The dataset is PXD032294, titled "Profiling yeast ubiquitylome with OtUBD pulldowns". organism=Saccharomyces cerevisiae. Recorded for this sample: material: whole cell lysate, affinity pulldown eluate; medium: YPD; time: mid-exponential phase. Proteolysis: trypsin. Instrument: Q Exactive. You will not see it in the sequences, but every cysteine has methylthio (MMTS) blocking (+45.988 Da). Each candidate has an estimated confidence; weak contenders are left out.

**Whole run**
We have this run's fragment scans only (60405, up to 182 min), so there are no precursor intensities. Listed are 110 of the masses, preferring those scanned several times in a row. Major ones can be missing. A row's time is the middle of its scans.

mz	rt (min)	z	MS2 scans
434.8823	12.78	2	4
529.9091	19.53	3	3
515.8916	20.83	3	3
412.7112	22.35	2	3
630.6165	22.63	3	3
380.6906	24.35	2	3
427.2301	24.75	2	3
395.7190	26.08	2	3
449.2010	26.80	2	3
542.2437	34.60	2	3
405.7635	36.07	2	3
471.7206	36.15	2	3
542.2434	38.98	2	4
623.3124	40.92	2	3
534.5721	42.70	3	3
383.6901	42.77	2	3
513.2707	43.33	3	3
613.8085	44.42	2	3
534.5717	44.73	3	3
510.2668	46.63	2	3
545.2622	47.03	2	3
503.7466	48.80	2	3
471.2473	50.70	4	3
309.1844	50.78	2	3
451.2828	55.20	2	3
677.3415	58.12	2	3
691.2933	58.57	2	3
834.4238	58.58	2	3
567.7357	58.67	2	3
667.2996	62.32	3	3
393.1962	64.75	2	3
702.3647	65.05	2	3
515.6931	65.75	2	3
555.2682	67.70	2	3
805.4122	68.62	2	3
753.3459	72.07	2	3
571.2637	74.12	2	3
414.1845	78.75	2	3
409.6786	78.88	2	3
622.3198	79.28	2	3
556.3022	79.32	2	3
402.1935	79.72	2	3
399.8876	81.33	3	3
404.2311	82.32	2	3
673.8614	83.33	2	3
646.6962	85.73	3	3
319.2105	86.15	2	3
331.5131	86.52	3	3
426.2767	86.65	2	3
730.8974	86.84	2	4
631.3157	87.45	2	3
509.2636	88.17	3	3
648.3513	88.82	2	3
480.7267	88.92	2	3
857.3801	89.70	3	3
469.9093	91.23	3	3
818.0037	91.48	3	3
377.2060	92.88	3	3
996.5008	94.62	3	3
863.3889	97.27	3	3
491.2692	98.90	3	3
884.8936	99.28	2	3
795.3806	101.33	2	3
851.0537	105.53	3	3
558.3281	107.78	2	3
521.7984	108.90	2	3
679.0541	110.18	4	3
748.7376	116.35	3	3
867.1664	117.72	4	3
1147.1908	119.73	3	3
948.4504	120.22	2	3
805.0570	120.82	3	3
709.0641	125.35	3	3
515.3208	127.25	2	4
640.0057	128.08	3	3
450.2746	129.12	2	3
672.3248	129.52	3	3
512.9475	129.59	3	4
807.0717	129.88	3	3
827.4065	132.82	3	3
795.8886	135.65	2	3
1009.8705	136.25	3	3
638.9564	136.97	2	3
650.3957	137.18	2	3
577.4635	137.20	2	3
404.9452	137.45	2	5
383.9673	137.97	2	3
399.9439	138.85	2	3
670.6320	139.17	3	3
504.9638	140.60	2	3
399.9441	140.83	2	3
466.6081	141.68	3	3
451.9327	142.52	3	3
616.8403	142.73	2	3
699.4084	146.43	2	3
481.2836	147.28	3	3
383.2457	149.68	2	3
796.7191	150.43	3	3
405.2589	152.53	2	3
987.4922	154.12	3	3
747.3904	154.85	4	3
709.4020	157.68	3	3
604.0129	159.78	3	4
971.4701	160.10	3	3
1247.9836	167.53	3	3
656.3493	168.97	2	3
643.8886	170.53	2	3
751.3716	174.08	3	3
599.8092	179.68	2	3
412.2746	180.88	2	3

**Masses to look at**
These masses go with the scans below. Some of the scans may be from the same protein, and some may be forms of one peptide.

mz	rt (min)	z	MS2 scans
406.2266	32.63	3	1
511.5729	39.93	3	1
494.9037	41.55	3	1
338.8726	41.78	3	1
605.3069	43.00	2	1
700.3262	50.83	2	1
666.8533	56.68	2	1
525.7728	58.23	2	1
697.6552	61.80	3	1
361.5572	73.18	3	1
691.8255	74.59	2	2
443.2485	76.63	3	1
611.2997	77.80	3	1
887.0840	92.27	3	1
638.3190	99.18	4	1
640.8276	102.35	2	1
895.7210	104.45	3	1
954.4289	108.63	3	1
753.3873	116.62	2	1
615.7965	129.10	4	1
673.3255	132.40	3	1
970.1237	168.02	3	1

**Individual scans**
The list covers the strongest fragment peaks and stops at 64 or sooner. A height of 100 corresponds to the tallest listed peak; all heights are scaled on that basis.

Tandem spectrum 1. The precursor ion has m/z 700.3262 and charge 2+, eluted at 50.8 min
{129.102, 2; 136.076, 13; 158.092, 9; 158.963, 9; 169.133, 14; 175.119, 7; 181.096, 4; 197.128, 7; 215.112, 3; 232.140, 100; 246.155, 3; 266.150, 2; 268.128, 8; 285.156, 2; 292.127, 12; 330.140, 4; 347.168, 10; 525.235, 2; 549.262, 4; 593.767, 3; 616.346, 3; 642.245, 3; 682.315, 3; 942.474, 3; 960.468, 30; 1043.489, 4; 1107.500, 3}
Marked peaks: [(175.119, "y1"), (246.155, "y2"), (549.262, "y5"), (960.468, "y9"), (1107.500, "y10"), (292.127, "b2"), (158.092, "y1-NH3"), (136.076, "Y immonium")]
Candidate sequences:
1. YQM[+15.9949]PSNLSSEAR picked at isotope +1 - 0.70
From: Probable serine/threonine-protein kinase HSL1 (HSL1, P34244), if the peptide is right

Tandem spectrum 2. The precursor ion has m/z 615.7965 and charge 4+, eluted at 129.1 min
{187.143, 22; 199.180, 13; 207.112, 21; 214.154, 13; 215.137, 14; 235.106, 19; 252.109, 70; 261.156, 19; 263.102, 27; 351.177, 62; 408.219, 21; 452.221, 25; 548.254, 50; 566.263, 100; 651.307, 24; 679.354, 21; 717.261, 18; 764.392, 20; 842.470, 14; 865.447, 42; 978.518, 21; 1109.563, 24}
Marked peaks: [(261.156, "y2"), (408.219, "y3"), (651.307, "y5"), (764.392, "y6"), (865.447, "y7"), (978.518, "y8"), (1109.563, "y9"), (252.109, "b2"), (351.177, "b3"), (452.221, "b4"), (566.263, "b5"), (679.354, "b6"), (548.254, "b5-H2O"), (187.143, "int LT-CO"), (207.112, "int SF-CO"), (215.137, "int LT"), (235.106, "int SF"), (263.102, "int FD")]
Candidate sequences:
1. NHVTNISFDDAHMLTLNEFNK - 0.99
From: Probable serine/threonine-protein kinase HSL1 (HSL1, P34244)

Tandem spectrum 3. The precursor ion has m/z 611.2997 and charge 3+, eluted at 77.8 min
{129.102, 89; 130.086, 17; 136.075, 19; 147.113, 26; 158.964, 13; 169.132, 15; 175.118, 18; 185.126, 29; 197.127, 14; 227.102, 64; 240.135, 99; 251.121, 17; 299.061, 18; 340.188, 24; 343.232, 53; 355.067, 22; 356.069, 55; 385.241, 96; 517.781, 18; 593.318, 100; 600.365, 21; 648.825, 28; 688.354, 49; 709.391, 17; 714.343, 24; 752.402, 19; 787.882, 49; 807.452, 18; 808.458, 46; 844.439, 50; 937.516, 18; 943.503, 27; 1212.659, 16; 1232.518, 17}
Marked peaks: [(147.113, "y1"), (343.232, "y3"), (600.365, "y5"), (844.439, "y7"), (943.503, "y8"), (648.825, "y11²⁺"), (714.343, "y12²⁺"), (787.882, "y13²⁺"), (1232.518, "b11"), (129.102, "y1-H2O"), (130.086, "y1-NH3"), (240.135, "b3-H2O")]
Candidate sequences:
1. GSLFMSEHVEDEKPVK - 0.99
From: Probable serine/threonine-protein kinase HSL1 (HSL1, P34244)

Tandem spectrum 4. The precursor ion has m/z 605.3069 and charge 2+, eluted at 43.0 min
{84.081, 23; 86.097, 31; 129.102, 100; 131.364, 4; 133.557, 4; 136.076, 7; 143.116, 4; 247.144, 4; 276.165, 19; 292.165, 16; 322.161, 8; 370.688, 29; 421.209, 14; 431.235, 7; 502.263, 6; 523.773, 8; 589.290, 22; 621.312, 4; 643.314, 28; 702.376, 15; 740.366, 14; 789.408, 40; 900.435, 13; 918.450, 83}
Marked peaks: [(276.165, "y2"), (502.263, "y4"), (589.290, "y5"), (702.376, "y6"), (789.408, "y7"), (918.450, "y8"), (523.773, "y9²⁺"), (292.165, "b2"), (421.209, "b3"), (621.312, "b5"), (900.435, "y8-H2O"), (84.081, "K-NH3 immonium"), (86.097, "L/I immonium"), (136.076, "Y immonium")]
Candidate sequences:
1. YKESLSPETR - 0.99
From: Sterol O-acyltransferase 1 (ARE1, P25628)

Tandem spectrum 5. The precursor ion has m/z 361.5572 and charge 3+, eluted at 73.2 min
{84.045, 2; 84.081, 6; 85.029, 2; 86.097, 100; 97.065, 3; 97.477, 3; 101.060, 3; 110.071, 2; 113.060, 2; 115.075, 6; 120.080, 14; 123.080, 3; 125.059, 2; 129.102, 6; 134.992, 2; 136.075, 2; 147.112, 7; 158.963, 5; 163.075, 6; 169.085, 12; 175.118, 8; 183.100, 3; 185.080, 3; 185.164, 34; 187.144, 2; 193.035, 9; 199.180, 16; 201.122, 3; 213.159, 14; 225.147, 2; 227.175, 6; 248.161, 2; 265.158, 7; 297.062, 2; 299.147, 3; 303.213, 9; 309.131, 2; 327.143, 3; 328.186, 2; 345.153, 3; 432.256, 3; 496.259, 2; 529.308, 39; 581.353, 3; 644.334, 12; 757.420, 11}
Marked peaks: [(175.118, "y1"), (303.213, "y2"), (432.256, "y3"), (529.308, "y4"), (265.158, "y4²⁺"), (644.334, "y5"), (757.420, "y6"), (227.175, "b2"), (199.180, "a2"), (185.164, "int LV-CO"), (213.159, "int LV"), (328.186, "int VID"), (84.045, "E-H2O immonium"), (84.081, "K-NH3 immonium"), (86.097, "L/I immonium")]
Candidate sequences:
1. ILVIDPEKR - 0.99
From: Probable serine/threonine-protein kinase HSL1 (HSL1, P34244)

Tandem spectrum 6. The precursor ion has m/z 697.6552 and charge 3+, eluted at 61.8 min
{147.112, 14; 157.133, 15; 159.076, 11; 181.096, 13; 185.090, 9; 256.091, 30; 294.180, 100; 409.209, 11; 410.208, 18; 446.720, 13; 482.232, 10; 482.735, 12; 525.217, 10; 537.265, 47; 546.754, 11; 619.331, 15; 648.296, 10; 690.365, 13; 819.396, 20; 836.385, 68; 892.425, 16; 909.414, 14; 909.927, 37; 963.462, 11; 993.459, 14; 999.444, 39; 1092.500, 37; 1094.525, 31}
Marked peaks: [(147.112, "y1"), (294.180, "y2"), (409.209, "y3"), (537.265, "y5"), (836.385, "y8"), (999.444, "y9"), (909.414, "y16²⁺"), (159.076, "b2"), (892.425, "b8"), (446.720, "b8²⁺"), (963.462, "b9"), (482.232, "b9²⁺"), (1092.500, "b10"), (546.754, "b10²⁺"), (648.296, "y6-NH3"), (256.091, "b3-H2O"), (619.331, "int PHRVE"), (690.365, "int PHRVEA"), (482.735, "b9²⁺ iso1")]
Candidate sequences:
1. GTDPHRVEAEYGNQGADFK - 0.99
From: Cytosolic neutral trehalase (NTH1, P32356)

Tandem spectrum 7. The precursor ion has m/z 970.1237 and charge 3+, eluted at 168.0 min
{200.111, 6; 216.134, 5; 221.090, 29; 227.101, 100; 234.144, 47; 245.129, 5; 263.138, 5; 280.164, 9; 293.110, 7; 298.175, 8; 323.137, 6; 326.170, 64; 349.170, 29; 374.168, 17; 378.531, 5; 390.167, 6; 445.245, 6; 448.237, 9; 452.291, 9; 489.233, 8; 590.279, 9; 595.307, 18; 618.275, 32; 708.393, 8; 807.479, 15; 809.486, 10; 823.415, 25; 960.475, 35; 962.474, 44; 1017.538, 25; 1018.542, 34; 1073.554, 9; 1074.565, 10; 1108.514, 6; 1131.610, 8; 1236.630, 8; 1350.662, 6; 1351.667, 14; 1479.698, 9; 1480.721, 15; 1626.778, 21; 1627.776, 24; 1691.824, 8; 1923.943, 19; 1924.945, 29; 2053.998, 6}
Marked peaks: [(234.144, "y2"), (349.170, "y3"), (448.237, "y4"), (595.307, "y5"), (708.393, "y6"), (823.415, "y7"), (960.475, "y8"), (1073.554, "y9"), (1236.630, "y10"), (1350.662, "y11"), (1479.698, "y12"), (1626.778, "y13"), (1923.943, "y16"), (962.474, "y16²⁺"), (1108.514, "y18²⁺"), (221.090, "b2"), (216.134, "y2-H2O"), (280.164, "int PTV-H2O"), (298.175, "int PTV"), (326.170, "int PEV"), (374.168, "int FPE"), (390.167, "int YEP"), (445.245, "int PTVF"), (489.233, "int PEVY"), (618.275, "int PEVYE"), (1074.565, "y9 iso1"), (1627.776, "y13 iso1"), (1924.945, "y16 iso1")]
Candidate sequences:
1. GYFPEVYEPTVFENYIHDIFVDSK - 0.90
From: GTP-binding protein RHO3 (RHO3, Q00245)

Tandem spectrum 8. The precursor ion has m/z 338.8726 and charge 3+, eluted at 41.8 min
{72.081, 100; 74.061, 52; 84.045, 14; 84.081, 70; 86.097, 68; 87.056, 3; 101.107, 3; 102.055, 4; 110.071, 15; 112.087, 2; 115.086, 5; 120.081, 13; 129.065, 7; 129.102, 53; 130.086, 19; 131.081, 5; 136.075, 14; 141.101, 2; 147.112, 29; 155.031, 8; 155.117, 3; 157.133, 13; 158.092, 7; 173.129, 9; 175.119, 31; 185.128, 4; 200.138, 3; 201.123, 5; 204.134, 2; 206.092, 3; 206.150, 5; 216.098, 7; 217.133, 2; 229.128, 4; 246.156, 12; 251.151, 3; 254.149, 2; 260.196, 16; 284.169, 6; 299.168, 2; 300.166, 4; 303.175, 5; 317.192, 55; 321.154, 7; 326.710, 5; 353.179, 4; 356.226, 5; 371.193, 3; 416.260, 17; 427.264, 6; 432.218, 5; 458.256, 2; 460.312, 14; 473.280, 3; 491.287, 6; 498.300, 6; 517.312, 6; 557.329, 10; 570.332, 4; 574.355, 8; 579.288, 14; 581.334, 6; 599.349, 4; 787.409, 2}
Marked peaks: [(175.119, "y1"), (246.156, "y2"), (317.192, "y3"), (416.260, "y4"), (517.312, "y5"), (356.226, "b3"), (427.264, "b4"), (498.300, "b5"), (599.349, "b6"), (158.092, "y1-NH3"), (229.128, "y2-NH3"), (300.166, "y3-NH3"), (570.332, "y6-H2O"), (581.334, "b6-H2O"), (101.107, "a1"), (157.133, "int IA-CO"), (173.129, "int TV-CO"), (185.128, "int IA"), (201.123, "int TV"), (299.168, "int NIA"), (72.081, "V immonium"), (74.061, "T immonium"), (84.081, "K-NH3 immonium"), (86.097, "L/I immonium"), (87.056, "N immonium"), (112.087, "R-NH3 immonium")]
Candidate sequences:
1. KNIAATVAAR - 0.99
From: Probable serine/threonine-protein kinase HSL1 (HSL1, P34244)

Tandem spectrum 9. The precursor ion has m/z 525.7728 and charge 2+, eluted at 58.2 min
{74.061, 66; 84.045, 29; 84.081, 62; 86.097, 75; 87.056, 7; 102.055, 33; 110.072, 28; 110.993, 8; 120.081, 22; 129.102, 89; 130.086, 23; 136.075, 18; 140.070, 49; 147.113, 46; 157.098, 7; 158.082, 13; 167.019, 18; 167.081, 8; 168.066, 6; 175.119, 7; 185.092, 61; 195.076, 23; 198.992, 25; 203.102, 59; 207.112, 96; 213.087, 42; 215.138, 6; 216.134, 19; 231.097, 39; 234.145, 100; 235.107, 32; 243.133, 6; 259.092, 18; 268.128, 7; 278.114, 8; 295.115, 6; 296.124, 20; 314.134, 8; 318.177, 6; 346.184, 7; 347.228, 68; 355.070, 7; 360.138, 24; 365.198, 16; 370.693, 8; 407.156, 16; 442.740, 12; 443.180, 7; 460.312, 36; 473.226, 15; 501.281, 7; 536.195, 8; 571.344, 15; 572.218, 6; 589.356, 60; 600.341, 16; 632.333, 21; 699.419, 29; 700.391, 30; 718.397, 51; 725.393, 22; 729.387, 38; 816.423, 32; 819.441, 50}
Marked peaks: [(147.113, "y1"), (234.145, "y2"), (347.228, "y3"), (460.312, "y4"), (589.356, "y5"), (718.397, "y6"), (819.441, "y7"), (231.097, "b2"), (129.102, "y1-H2O"), (130.086, "y1-NH3"), (216.134, "y2-H2O"), (571.344, "y5-H2O"), (700.391, "y6-H2O"), (213.087, "b2-H2O"), (314.134, "b3-H2O"), (443.180, "b4-H2O"), (572.218, "b5-H2O"), (102.055, "a1"), (203.102, "a2"), (215.138, "int EI-CO"), (243.133, "int EI"), (259.092, "int EE"), (360.138, "int TEE"), (473.226, "int TEEI"), (74.061, "T immonium"), (84.045, "E-H2O immonium"), (84.081, "K-NH3 immonium"), (86.097, "L/I immonium")]
Candidate sequences:
1. ETTEEILSK picked at isotope +1 - 0.99
From: Probable serine/threonine-protein kinase HSL1 (HSL1, P34244)

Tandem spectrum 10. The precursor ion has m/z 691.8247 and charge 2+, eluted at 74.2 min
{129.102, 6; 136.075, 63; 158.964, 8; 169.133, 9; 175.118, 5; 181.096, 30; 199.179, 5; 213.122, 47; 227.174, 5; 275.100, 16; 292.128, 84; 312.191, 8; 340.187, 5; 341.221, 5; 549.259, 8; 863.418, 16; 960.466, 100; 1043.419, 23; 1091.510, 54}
Marked peaks: [(175.118, "y1"), (549.259, "y5"), (863.418, "y8"), (960.466, "y9"), (1091.510, "y10"), (292.128, "b2"), (275.100, "b2-NH3"), (136.075, "Y immonium")]
Candidate sequences:
1. YQMPSNLSSEAR - 0.90
From: Probable serine/threonine-protein kinase HSL1 (HSL1, P34244)

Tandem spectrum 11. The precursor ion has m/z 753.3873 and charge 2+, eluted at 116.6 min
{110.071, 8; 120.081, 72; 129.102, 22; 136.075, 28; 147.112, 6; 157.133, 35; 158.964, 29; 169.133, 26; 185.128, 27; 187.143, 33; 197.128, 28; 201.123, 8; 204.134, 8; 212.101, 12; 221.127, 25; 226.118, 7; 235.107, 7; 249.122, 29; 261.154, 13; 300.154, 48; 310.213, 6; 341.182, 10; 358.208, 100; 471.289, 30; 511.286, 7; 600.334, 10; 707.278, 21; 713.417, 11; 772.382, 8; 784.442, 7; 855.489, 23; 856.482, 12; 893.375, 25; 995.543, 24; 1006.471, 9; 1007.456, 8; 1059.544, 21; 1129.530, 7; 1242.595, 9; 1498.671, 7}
Marked peaks: [(147.112, "y1"), (261.154, "y2"), (358.208, "y3"), (471.289, "y4"), (600.334, "y5"), (713.417, "y6"), (784.442, "y7"), (855.489, "y8"), (1059.544, "y10"), (185.128, "b2"), (300.154, "b3"), (129.102, "y1-H2O"), (341.182, "y3-NH3"), (995.543, "y10-CH4SO"), (157.133, "a2"), (212.101, "int PN"), (120.081, "F immonium")]
Candidate sequences:
1. IADFGM[+15.9949]AALELPNK - 0.99
From: Probable serine/threonine-protein kinase HSL1 (HSL1, P34244)

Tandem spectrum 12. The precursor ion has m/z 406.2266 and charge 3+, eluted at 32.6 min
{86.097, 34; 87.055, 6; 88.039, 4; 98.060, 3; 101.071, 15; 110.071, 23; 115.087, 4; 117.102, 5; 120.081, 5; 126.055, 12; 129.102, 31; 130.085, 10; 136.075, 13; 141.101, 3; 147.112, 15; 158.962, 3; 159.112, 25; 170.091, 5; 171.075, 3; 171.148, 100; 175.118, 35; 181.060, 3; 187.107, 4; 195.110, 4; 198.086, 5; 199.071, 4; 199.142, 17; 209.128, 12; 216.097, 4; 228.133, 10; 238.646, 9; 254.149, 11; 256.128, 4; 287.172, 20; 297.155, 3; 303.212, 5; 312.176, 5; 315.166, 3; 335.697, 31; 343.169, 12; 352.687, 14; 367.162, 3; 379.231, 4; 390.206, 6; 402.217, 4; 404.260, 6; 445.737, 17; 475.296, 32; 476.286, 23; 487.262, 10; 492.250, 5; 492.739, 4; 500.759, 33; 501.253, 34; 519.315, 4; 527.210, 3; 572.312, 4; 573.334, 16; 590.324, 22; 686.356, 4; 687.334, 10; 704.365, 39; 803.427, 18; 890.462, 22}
Marked peaks: [(175.118, "y1"), (303.212, "y2"), (404.260, "y3"), (475.296, "y4"), (590.324, "y5"), (704.365, "y6"), (352.687, "y6²⁺"), (803.427, "y7"), (402.217, "y7²⁺"), (890.462, "y8"), (445.737, "y8²⁺"), (199.142, "b2"), (572.312, "y5-H2O"), (686.356, "y6-H2O"), (687.334, "y6-NH3"), (500.759, "y9-H2O²⁺"), (501.253, "y9-NH3²⁺"), (171.148, "a2"), (159.112, "int SV-CO"), (187.107, "int SV"), (198.086, "int QS-H2O"), (216.097, "int QS"), (228.133, "int VQ"), (297.155, "int VQS-H2O"), (315.166, "int VQS"), (87.055, "N immonium"), (88.039, "D immonium"), (101.071, "Q immonium")]
Candidate sequences:
1. VVQSVNDATKR - 0.99
From: Probable serine/threonine-protein kinase HSL1 (HSL1, P34244)

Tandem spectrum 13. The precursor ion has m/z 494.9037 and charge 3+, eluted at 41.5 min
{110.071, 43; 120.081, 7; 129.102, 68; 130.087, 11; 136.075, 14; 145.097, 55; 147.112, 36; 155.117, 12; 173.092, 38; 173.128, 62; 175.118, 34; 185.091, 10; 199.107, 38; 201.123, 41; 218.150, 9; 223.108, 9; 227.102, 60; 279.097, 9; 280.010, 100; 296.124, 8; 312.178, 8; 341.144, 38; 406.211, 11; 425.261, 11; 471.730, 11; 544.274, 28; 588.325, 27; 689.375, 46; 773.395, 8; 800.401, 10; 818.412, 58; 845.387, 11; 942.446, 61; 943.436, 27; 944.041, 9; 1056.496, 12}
Marked peaks: [(147.112, "y1"), (406.211, "y3"), (845.387, "y7"), (942.446, "y8"), (471.730, "y8²⁺"), (1056.496, "y9"), (201.123, "b2"), (129.102, "y1-H2O"), (130.087, "y1-NH3"), (173.128, "a2"), (341.144, "int PEN"), (110.071, "H immonium")]
Candidate sequences:
1. LSPENPSNTHMQK - 0.90
From: Probable serine/threonine-protein kinase HSL1 (HSL1, P34244)
Likely also present: TAETYLHR/2 at m/z 495.75, with b2 173.092, y1 175.118, y2 312.178, y3 425.261, y4 588.325, y5 689.375, y6 818.412

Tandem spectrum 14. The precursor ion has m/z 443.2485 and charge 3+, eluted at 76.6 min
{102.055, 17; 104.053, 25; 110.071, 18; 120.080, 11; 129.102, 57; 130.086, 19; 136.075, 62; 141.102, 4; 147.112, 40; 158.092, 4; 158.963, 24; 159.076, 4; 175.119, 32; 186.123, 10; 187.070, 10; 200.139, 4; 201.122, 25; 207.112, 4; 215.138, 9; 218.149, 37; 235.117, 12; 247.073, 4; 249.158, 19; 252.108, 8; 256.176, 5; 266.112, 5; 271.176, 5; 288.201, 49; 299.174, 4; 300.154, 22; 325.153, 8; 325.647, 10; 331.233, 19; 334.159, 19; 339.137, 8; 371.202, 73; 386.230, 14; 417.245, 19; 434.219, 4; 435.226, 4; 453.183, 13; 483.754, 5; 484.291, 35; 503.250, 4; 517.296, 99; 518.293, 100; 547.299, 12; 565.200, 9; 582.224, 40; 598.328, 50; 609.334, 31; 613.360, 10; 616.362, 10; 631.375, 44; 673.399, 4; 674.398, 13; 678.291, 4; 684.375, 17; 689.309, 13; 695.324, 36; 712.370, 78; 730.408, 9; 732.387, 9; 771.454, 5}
Marked peaks: [(147.112, "y1"), (218.149, "y2"), (331.233, "y3"), (517.296, "y5"), (616.362, "y6"), (730.408, "y7"), (256.176, "b2"), (371.202, "b3"), (484.291, "b4"), (598.328, "b5"), (712.370, "b6"), (129.102, "y1-H2O"), (130.086, "y1-NH3"), (200.139, "y2-H2O"), (201.122, "y2-NH3"), (120.080, "b2-NH3²⁺"), (684.375, "a6"), (300.154, "int GEI"), (102.055, "E immonium")]
Candidate sequences:
1. RVDLNNVGEIAK - 0.99
From: Cytosolic neutral trehalase (NTH1, P32356)

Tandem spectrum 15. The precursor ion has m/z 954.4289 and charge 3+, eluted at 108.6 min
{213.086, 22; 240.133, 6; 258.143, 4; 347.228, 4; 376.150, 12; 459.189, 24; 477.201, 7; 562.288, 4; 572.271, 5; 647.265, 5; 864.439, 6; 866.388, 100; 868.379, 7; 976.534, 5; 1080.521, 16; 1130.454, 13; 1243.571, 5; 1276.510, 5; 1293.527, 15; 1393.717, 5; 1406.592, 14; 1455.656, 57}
Marked peaks: [(866.388, "y7"), (1080.521, "y9"), (1243.571, "y10"), (1455.656, "y12"), (258.143, "b2"), (1130.454, "b10"), (1293.527, "b11"), (647.265, "b11²⁺"), (1406.592, "b12"), (240.133, "b2-H2O"), (1276.510, "b11-NH3"), (213.086, "int PD"), (376.150, "int PDY")]
Candidate sequences:
1. EKEPDNSDTNYIPDYTIPNTYDEK - 0.90
From: Probable serine/threonine-protein kinase HSL1 (HSL1, P34244)

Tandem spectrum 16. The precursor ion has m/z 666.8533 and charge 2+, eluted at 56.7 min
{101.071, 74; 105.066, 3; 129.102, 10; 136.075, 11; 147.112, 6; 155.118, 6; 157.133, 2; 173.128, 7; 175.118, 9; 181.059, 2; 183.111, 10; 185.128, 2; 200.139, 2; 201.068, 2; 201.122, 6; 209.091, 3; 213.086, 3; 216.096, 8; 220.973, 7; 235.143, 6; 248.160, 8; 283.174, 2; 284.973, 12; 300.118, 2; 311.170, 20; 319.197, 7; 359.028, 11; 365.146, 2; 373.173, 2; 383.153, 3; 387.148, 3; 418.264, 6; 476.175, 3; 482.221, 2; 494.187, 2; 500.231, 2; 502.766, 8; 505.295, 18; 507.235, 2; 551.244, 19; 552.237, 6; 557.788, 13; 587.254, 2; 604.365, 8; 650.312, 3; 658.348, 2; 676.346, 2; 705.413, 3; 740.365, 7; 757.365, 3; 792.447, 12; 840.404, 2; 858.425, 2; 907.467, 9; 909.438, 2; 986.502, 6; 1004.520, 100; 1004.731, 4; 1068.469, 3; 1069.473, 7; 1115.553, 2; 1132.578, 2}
Marked peaks: [(147.112, "y1"), (248.160, "y2"), (319.197, "y3"), (418.264, "y4"), (505.295, "y5"), (604.365, "y6"), (705.413, "y7"), (792.447, "y8"), (907.467, "y9"), (1004.520, "y10"), (502.766, "y10²⁺"), (1132.578, "y11"), (201.122, "b2"), (129.102, "y1-H2O"), (986.502, "y10-H2O"), (1115.553, "y11-NH3"), (557.788, "y11-H2O²⁺"), (183.111, "b2-H2O"), (311.170, "b3-H2O"), (173.128, "a2"), (213.086, "int PD"), (216.096, "int SQ"), (300.118, "int PDS"), (500.231, "int PDSTV"), (101.071, "Q immonium")]
Candidate sequences:
1. LSQPDSTVSVATK - 0.99
From: Probable serine/threonine-protein kinase HSL1 (HSL1, P34244)

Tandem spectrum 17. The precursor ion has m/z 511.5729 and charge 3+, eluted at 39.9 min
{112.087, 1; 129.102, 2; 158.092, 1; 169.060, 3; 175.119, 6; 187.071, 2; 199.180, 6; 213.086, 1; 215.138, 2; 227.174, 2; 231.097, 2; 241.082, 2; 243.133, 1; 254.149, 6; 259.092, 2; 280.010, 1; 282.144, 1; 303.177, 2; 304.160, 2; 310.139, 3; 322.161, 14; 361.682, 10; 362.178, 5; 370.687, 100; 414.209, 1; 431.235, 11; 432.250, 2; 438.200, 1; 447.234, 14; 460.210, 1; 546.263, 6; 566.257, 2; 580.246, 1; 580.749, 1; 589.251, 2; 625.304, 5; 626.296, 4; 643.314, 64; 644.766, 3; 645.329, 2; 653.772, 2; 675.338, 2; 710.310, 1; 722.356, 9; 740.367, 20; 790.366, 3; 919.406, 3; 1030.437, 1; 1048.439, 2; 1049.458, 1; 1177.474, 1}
Marked peaks: [(175.119, "y1"), (304.160, "y2"), (432.250, "y3"), (675.338, "y5"), (790.366, "y6"), (919.406, "y7"), (460.210, "y7²⁺"), (1048.439, "y8"), (1177.474, "y9"), (589.251, "y9²⁺"), (653.772, "y10²⁺"), (710.310, "y11²⁺"), (227.174, "b2"), (158.092, "y1-NH3"), (1030.437, "y8-H2O"), (580.246, "y9-H2O²⁺"), (644.766, "y10-H2O²⁺"), (199.180, "a2"), (112.087, "R-NH3 immonium"), (580.749, "y9-H2O²⁺ iso1")]
Candidate sequences:
1. ILEEEEDNEKER - 0.90
From: Probable serine/threonine-protein kinase HSL1 (HSL1, P34244)

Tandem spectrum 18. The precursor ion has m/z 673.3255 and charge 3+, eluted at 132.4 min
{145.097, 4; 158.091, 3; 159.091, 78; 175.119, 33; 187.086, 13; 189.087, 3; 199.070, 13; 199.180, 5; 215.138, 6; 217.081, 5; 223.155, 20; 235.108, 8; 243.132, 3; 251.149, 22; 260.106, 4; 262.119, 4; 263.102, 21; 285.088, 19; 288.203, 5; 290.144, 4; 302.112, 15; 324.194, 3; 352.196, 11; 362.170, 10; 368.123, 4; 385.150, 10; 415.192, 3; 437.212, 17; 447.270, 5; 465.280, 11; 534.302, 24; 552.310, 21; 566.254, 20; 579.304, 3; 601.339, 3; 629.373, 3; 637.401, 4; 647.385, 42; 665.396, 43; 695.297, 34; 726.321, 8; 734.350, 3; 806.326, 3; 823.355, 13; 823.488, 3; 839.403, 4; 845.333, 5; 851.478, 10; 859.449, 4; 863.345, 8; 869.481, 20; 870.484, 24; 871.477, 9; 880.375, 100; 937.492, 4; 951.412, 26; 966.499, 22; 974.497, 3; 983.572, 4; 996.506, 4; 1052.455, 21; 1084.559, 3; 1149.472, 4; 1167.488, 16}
Marked peaks: [(175.119, "y1"), (290.144, "y2"), (437.212, "y3"), (566.254, "y4"), (695.297, "y5"), (823.355, "y6"), (880.375, "y7"), (951.412, "y8"), (1052.455, "y9"), (1167.488, "y10"), (251.149, "b2"), (352.196, "b3"), (465.280, "b4"), (552.310, "b5"), (665.396, "b6"), (851.478, "b7"), (966.499, "b8"), (158.091, "y1-NH3"), (806.326, "y6-NH3"), (863.345, "y7-NH3"), (1149.472, "y10-H2O"), (447.270, "b4-H2O"), (534.302, "b5-H2O"), (647.385, "b6-H2O"), (324.194, "b6-H2O²⁺"), (223.155, "a2"), (637.401, "a6"), (189.087, "int DT-CO"), (199.070, "int DT-H2O"), (215.138, "int IT"), (217.081, "int DT"), (235.108, "int FD-CO"), (263.102, "int FD"), (302.112, "int WD"), (159.091, "W immonium")]
Candidate sequences:
1. HITLSLWDTAGQEEFDR - 0.99
From: GTP-binding protein RHO3 (RHO3, Q00245)

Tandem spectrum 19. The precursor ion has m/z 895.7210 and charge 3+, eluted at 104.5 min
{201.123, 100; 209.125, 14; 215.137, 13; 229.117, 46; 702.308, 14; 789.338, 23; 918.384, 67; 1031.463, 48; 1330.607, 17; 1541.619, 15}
Marked peaks: [(702.308, "y6"), (789.338, "y7"), (918.384, "y8"), (1031.463, "y9"), (1330.607, "y12"), (229.117, "b2"), (201.123, "a2")]
Candidate sequences:
1. DLEEDQDGHTSQADILESSMSYSK - 0.90
From: Probable serine/threonine-protein kinase HSL1 (HSL1, P34244)

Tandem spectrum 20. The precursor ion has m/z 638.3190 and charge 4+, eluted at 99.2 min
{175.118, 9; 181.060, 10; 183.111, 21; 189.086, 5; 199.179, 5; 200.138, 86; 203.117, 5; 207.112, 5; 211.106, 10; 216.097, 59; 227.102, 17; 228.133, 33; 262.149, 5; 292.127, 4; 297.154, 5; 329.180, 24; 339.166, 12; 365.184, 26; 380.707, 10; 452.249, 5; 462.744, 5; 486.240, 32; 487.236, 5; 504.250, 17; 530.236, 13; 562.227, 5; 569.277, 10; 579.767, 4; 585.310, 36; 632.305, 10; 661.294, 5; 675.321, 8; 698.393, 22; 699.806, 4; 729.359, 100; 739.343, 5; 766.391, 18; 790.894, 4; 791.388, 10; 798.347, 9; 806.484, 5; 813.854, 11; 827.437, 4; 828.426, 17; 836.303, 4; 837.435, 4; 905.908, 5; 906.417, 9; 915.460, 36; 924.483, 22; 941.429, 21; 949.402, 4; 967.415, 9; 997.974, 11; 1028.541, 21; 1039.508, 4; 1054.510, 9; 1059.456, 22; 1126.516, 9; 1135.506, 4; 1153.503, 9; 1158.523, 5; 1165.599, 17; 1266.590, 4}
Marked peaks: [(175.118, "y1"), (262.149, "y2"), (504.250, "y4"), (632.305, "y5"), (729.359, "y6"), (365.184, "y6²⁺"), (828.426, "y7"), (915.460, "y8"), (1028.541, "y9"), (1165.599, "y10"), (790.894, "y14²⁺"), (905.908, "y16²⁺"), (941.429, "y17²⁺"), (997.974, "y18²⁺"), (1054.510, "y19²⁺"), (228.133, "b2"), (486.240, "y4-H2O"), (211.106, "b2-NH3"), (297.154, "b3-H2O"), (837.435, "b8-H2O"), (200.138, "a2"), (216.097, "int SQ"), (329.180, "int LSQ"), (906.417, "y16²⁺ iso1")]
Candidate sequences:
1. NLSQILADDGDDKHLSVPQNQSR - 0.99
From: Probable serine/threonine-protein kinase HSL1 (HSL1, P34244)

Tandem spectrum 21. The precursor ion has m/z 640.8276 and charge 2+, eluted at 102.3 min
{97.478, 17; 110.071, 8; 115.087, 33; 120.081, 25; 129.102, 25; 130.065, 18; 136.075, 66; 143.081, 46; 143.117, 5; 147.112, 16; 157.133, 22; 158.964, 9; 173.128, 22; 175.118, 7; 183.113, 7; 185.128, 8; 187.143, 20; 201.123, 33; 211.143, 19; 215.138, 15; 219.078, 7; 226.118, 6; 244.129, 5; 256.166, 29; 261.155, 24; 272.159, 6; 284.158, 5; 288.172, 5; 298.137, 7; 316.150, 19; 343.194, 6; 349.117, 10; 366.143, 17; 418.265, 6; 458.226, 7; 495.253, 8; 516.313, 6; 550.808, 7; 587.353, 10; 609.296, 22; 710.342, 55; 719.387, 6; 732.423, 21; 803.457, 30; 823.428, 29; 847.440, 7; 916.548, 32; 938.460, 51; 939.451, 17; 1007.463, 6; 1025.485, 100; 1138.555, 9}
Marked peaks: [(147.112, "y1"), (261.155, "y2"), (495.253, "y4"), (609.296, "y5"), (710.342, "y6"), (823.428, "y7"), (938.460, "y8"), (1025.485, "y9"), (1138.555, "y10"), (143.081, "b2"), (256.166, "b3"), (343.194, "b4"), (458.226, "b5"), (129.102, "y1-H2O"), (244.129, "y2-NH3"), (1007.463, "y9-H2O"), (115.087, "a2"), (157.133, "int AL-CO"), (173.128, "int LS-CO"), (183.113, "int LS-H2O"), (185.128, "int AL"), (187.143, "int IT-CO"), (201.123, "int LS"), (215.138, "int IT"), (272.159, "int ALS"), (298.137, "int LSD-H2O"), (316.150, "int LSD"), (120.081, "F immonium")]
Candidate sequences:
1. AALSDITNSFNK - 0.99
From: Probable serine/threonine-protein kinase HSL1 (HSL1, P34244)

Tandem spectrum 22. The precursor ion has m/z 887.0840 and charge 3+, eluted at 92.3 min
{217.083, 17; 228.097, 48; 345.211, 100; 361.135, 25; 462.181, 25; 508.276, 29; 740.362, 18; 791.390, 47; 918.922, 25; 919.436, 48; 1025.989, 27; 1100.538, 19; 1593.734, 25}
Marked peaks: [(345.211, "y3"), (508.276, "y4"), (791.390, "y7"), (1593.734, "y14"), (918.922, "y17²⁺"), (1025.989, "y19²⁺"), (361.135, "b4"), (462.181, "b5"), (228.097, "b3-H2O"), (217.083, "int DT")]
Candidate sequences:
1. SSADTFTISGVSTNKENEGPEYPTK - 0.90
From: Probable serine/threonine-protein kinase HSL1 (HSL1, P34244)

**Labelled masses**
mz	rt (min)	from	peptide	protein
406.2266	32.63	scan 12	VVQSVNDATKR	HSL1
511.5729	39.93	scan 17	ILEEEEDNEKER	HSL1
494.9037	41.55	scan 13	LSPENPSNTHMQK	HSL1
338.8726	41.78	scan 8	KNIAATVAAR	HSL1
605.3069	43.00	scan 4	YKESLSPETR	ARE1
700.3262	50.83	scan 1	YQM[+15.9949]PSNLSSEAR picked at isotope +1 (uncertain)	HSL1, if the peptide is right
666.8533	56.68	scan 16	LSQPDSTVSVATK	HSL1
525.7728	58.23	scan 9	ETTEEILSK picked at isotope +1	HSL1
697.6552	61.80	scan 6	GTDPHRVEAEYGNQGADFK	NTH1
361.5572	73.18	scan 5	ILVIDPEKR	HSL1
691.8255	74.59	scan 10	YQMPSNLSSEAR	HSL1
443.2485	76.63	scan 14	RVDLNNVGEIAK	NTH1
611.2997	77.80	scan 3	GSLFMSEHVEDEKPVK	HSL1
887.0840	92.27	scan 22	SSADTFTISGVSTNKENEGPEYPTK	HSL1
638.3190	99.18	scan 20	NLSQILADDGDDKHLSVPQNQSR	HSL1
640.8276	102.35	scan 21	AALSDITNSFNK	HSL1
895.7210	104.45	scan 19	DLEEDQDGHTSQADILESSMSYSK	HSL1
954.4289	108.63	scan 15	EKEPDNSDTNYIPDYTIPNTYDEK	HSL1
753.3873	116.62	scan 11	IADFGM[+15.9949]AALELPNK	HSL1
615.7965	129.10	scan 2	NHVTNISFDDAHMLTLNEFNK	HSL1
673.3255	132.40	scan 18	HITLSLWDTAGQEEFDR	RHO3
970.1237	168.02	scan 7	GYFPEVYEPTVFENYIHDIFVDSK	RHO3

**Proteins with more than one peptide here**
- Scans 2, 3, 5, 8, 9, 10, 11, 12, 13, 15, 16, 17, 19, 20, 21 and 22: 16 peptides of Probable serine/threonine-protein kinase HSL1 (HSL1, P34244). These scans cover residues 45-68, 256-269, 332-343, 349-357, 654-663, 738-749, 761-785, 829-840, 928-943, 995-1017, 1119-1142, 1208-1216, 1219-1231, 1257-1280 and 1418-1438 of its 1518 residues. Scan 1 may belong here too.
- Scans 6 and 14: 2 peptides of Cytosolic neutral trehalase (NTH1, P32356). These scans cover residues 200-211 and 681-699 of its 751 residues.
- Scans 7 and 18: 2 peptides of GTP-binding protein RHO3 (RHO3, Q00245). These scans cover residues 39-79 of its 231 residues.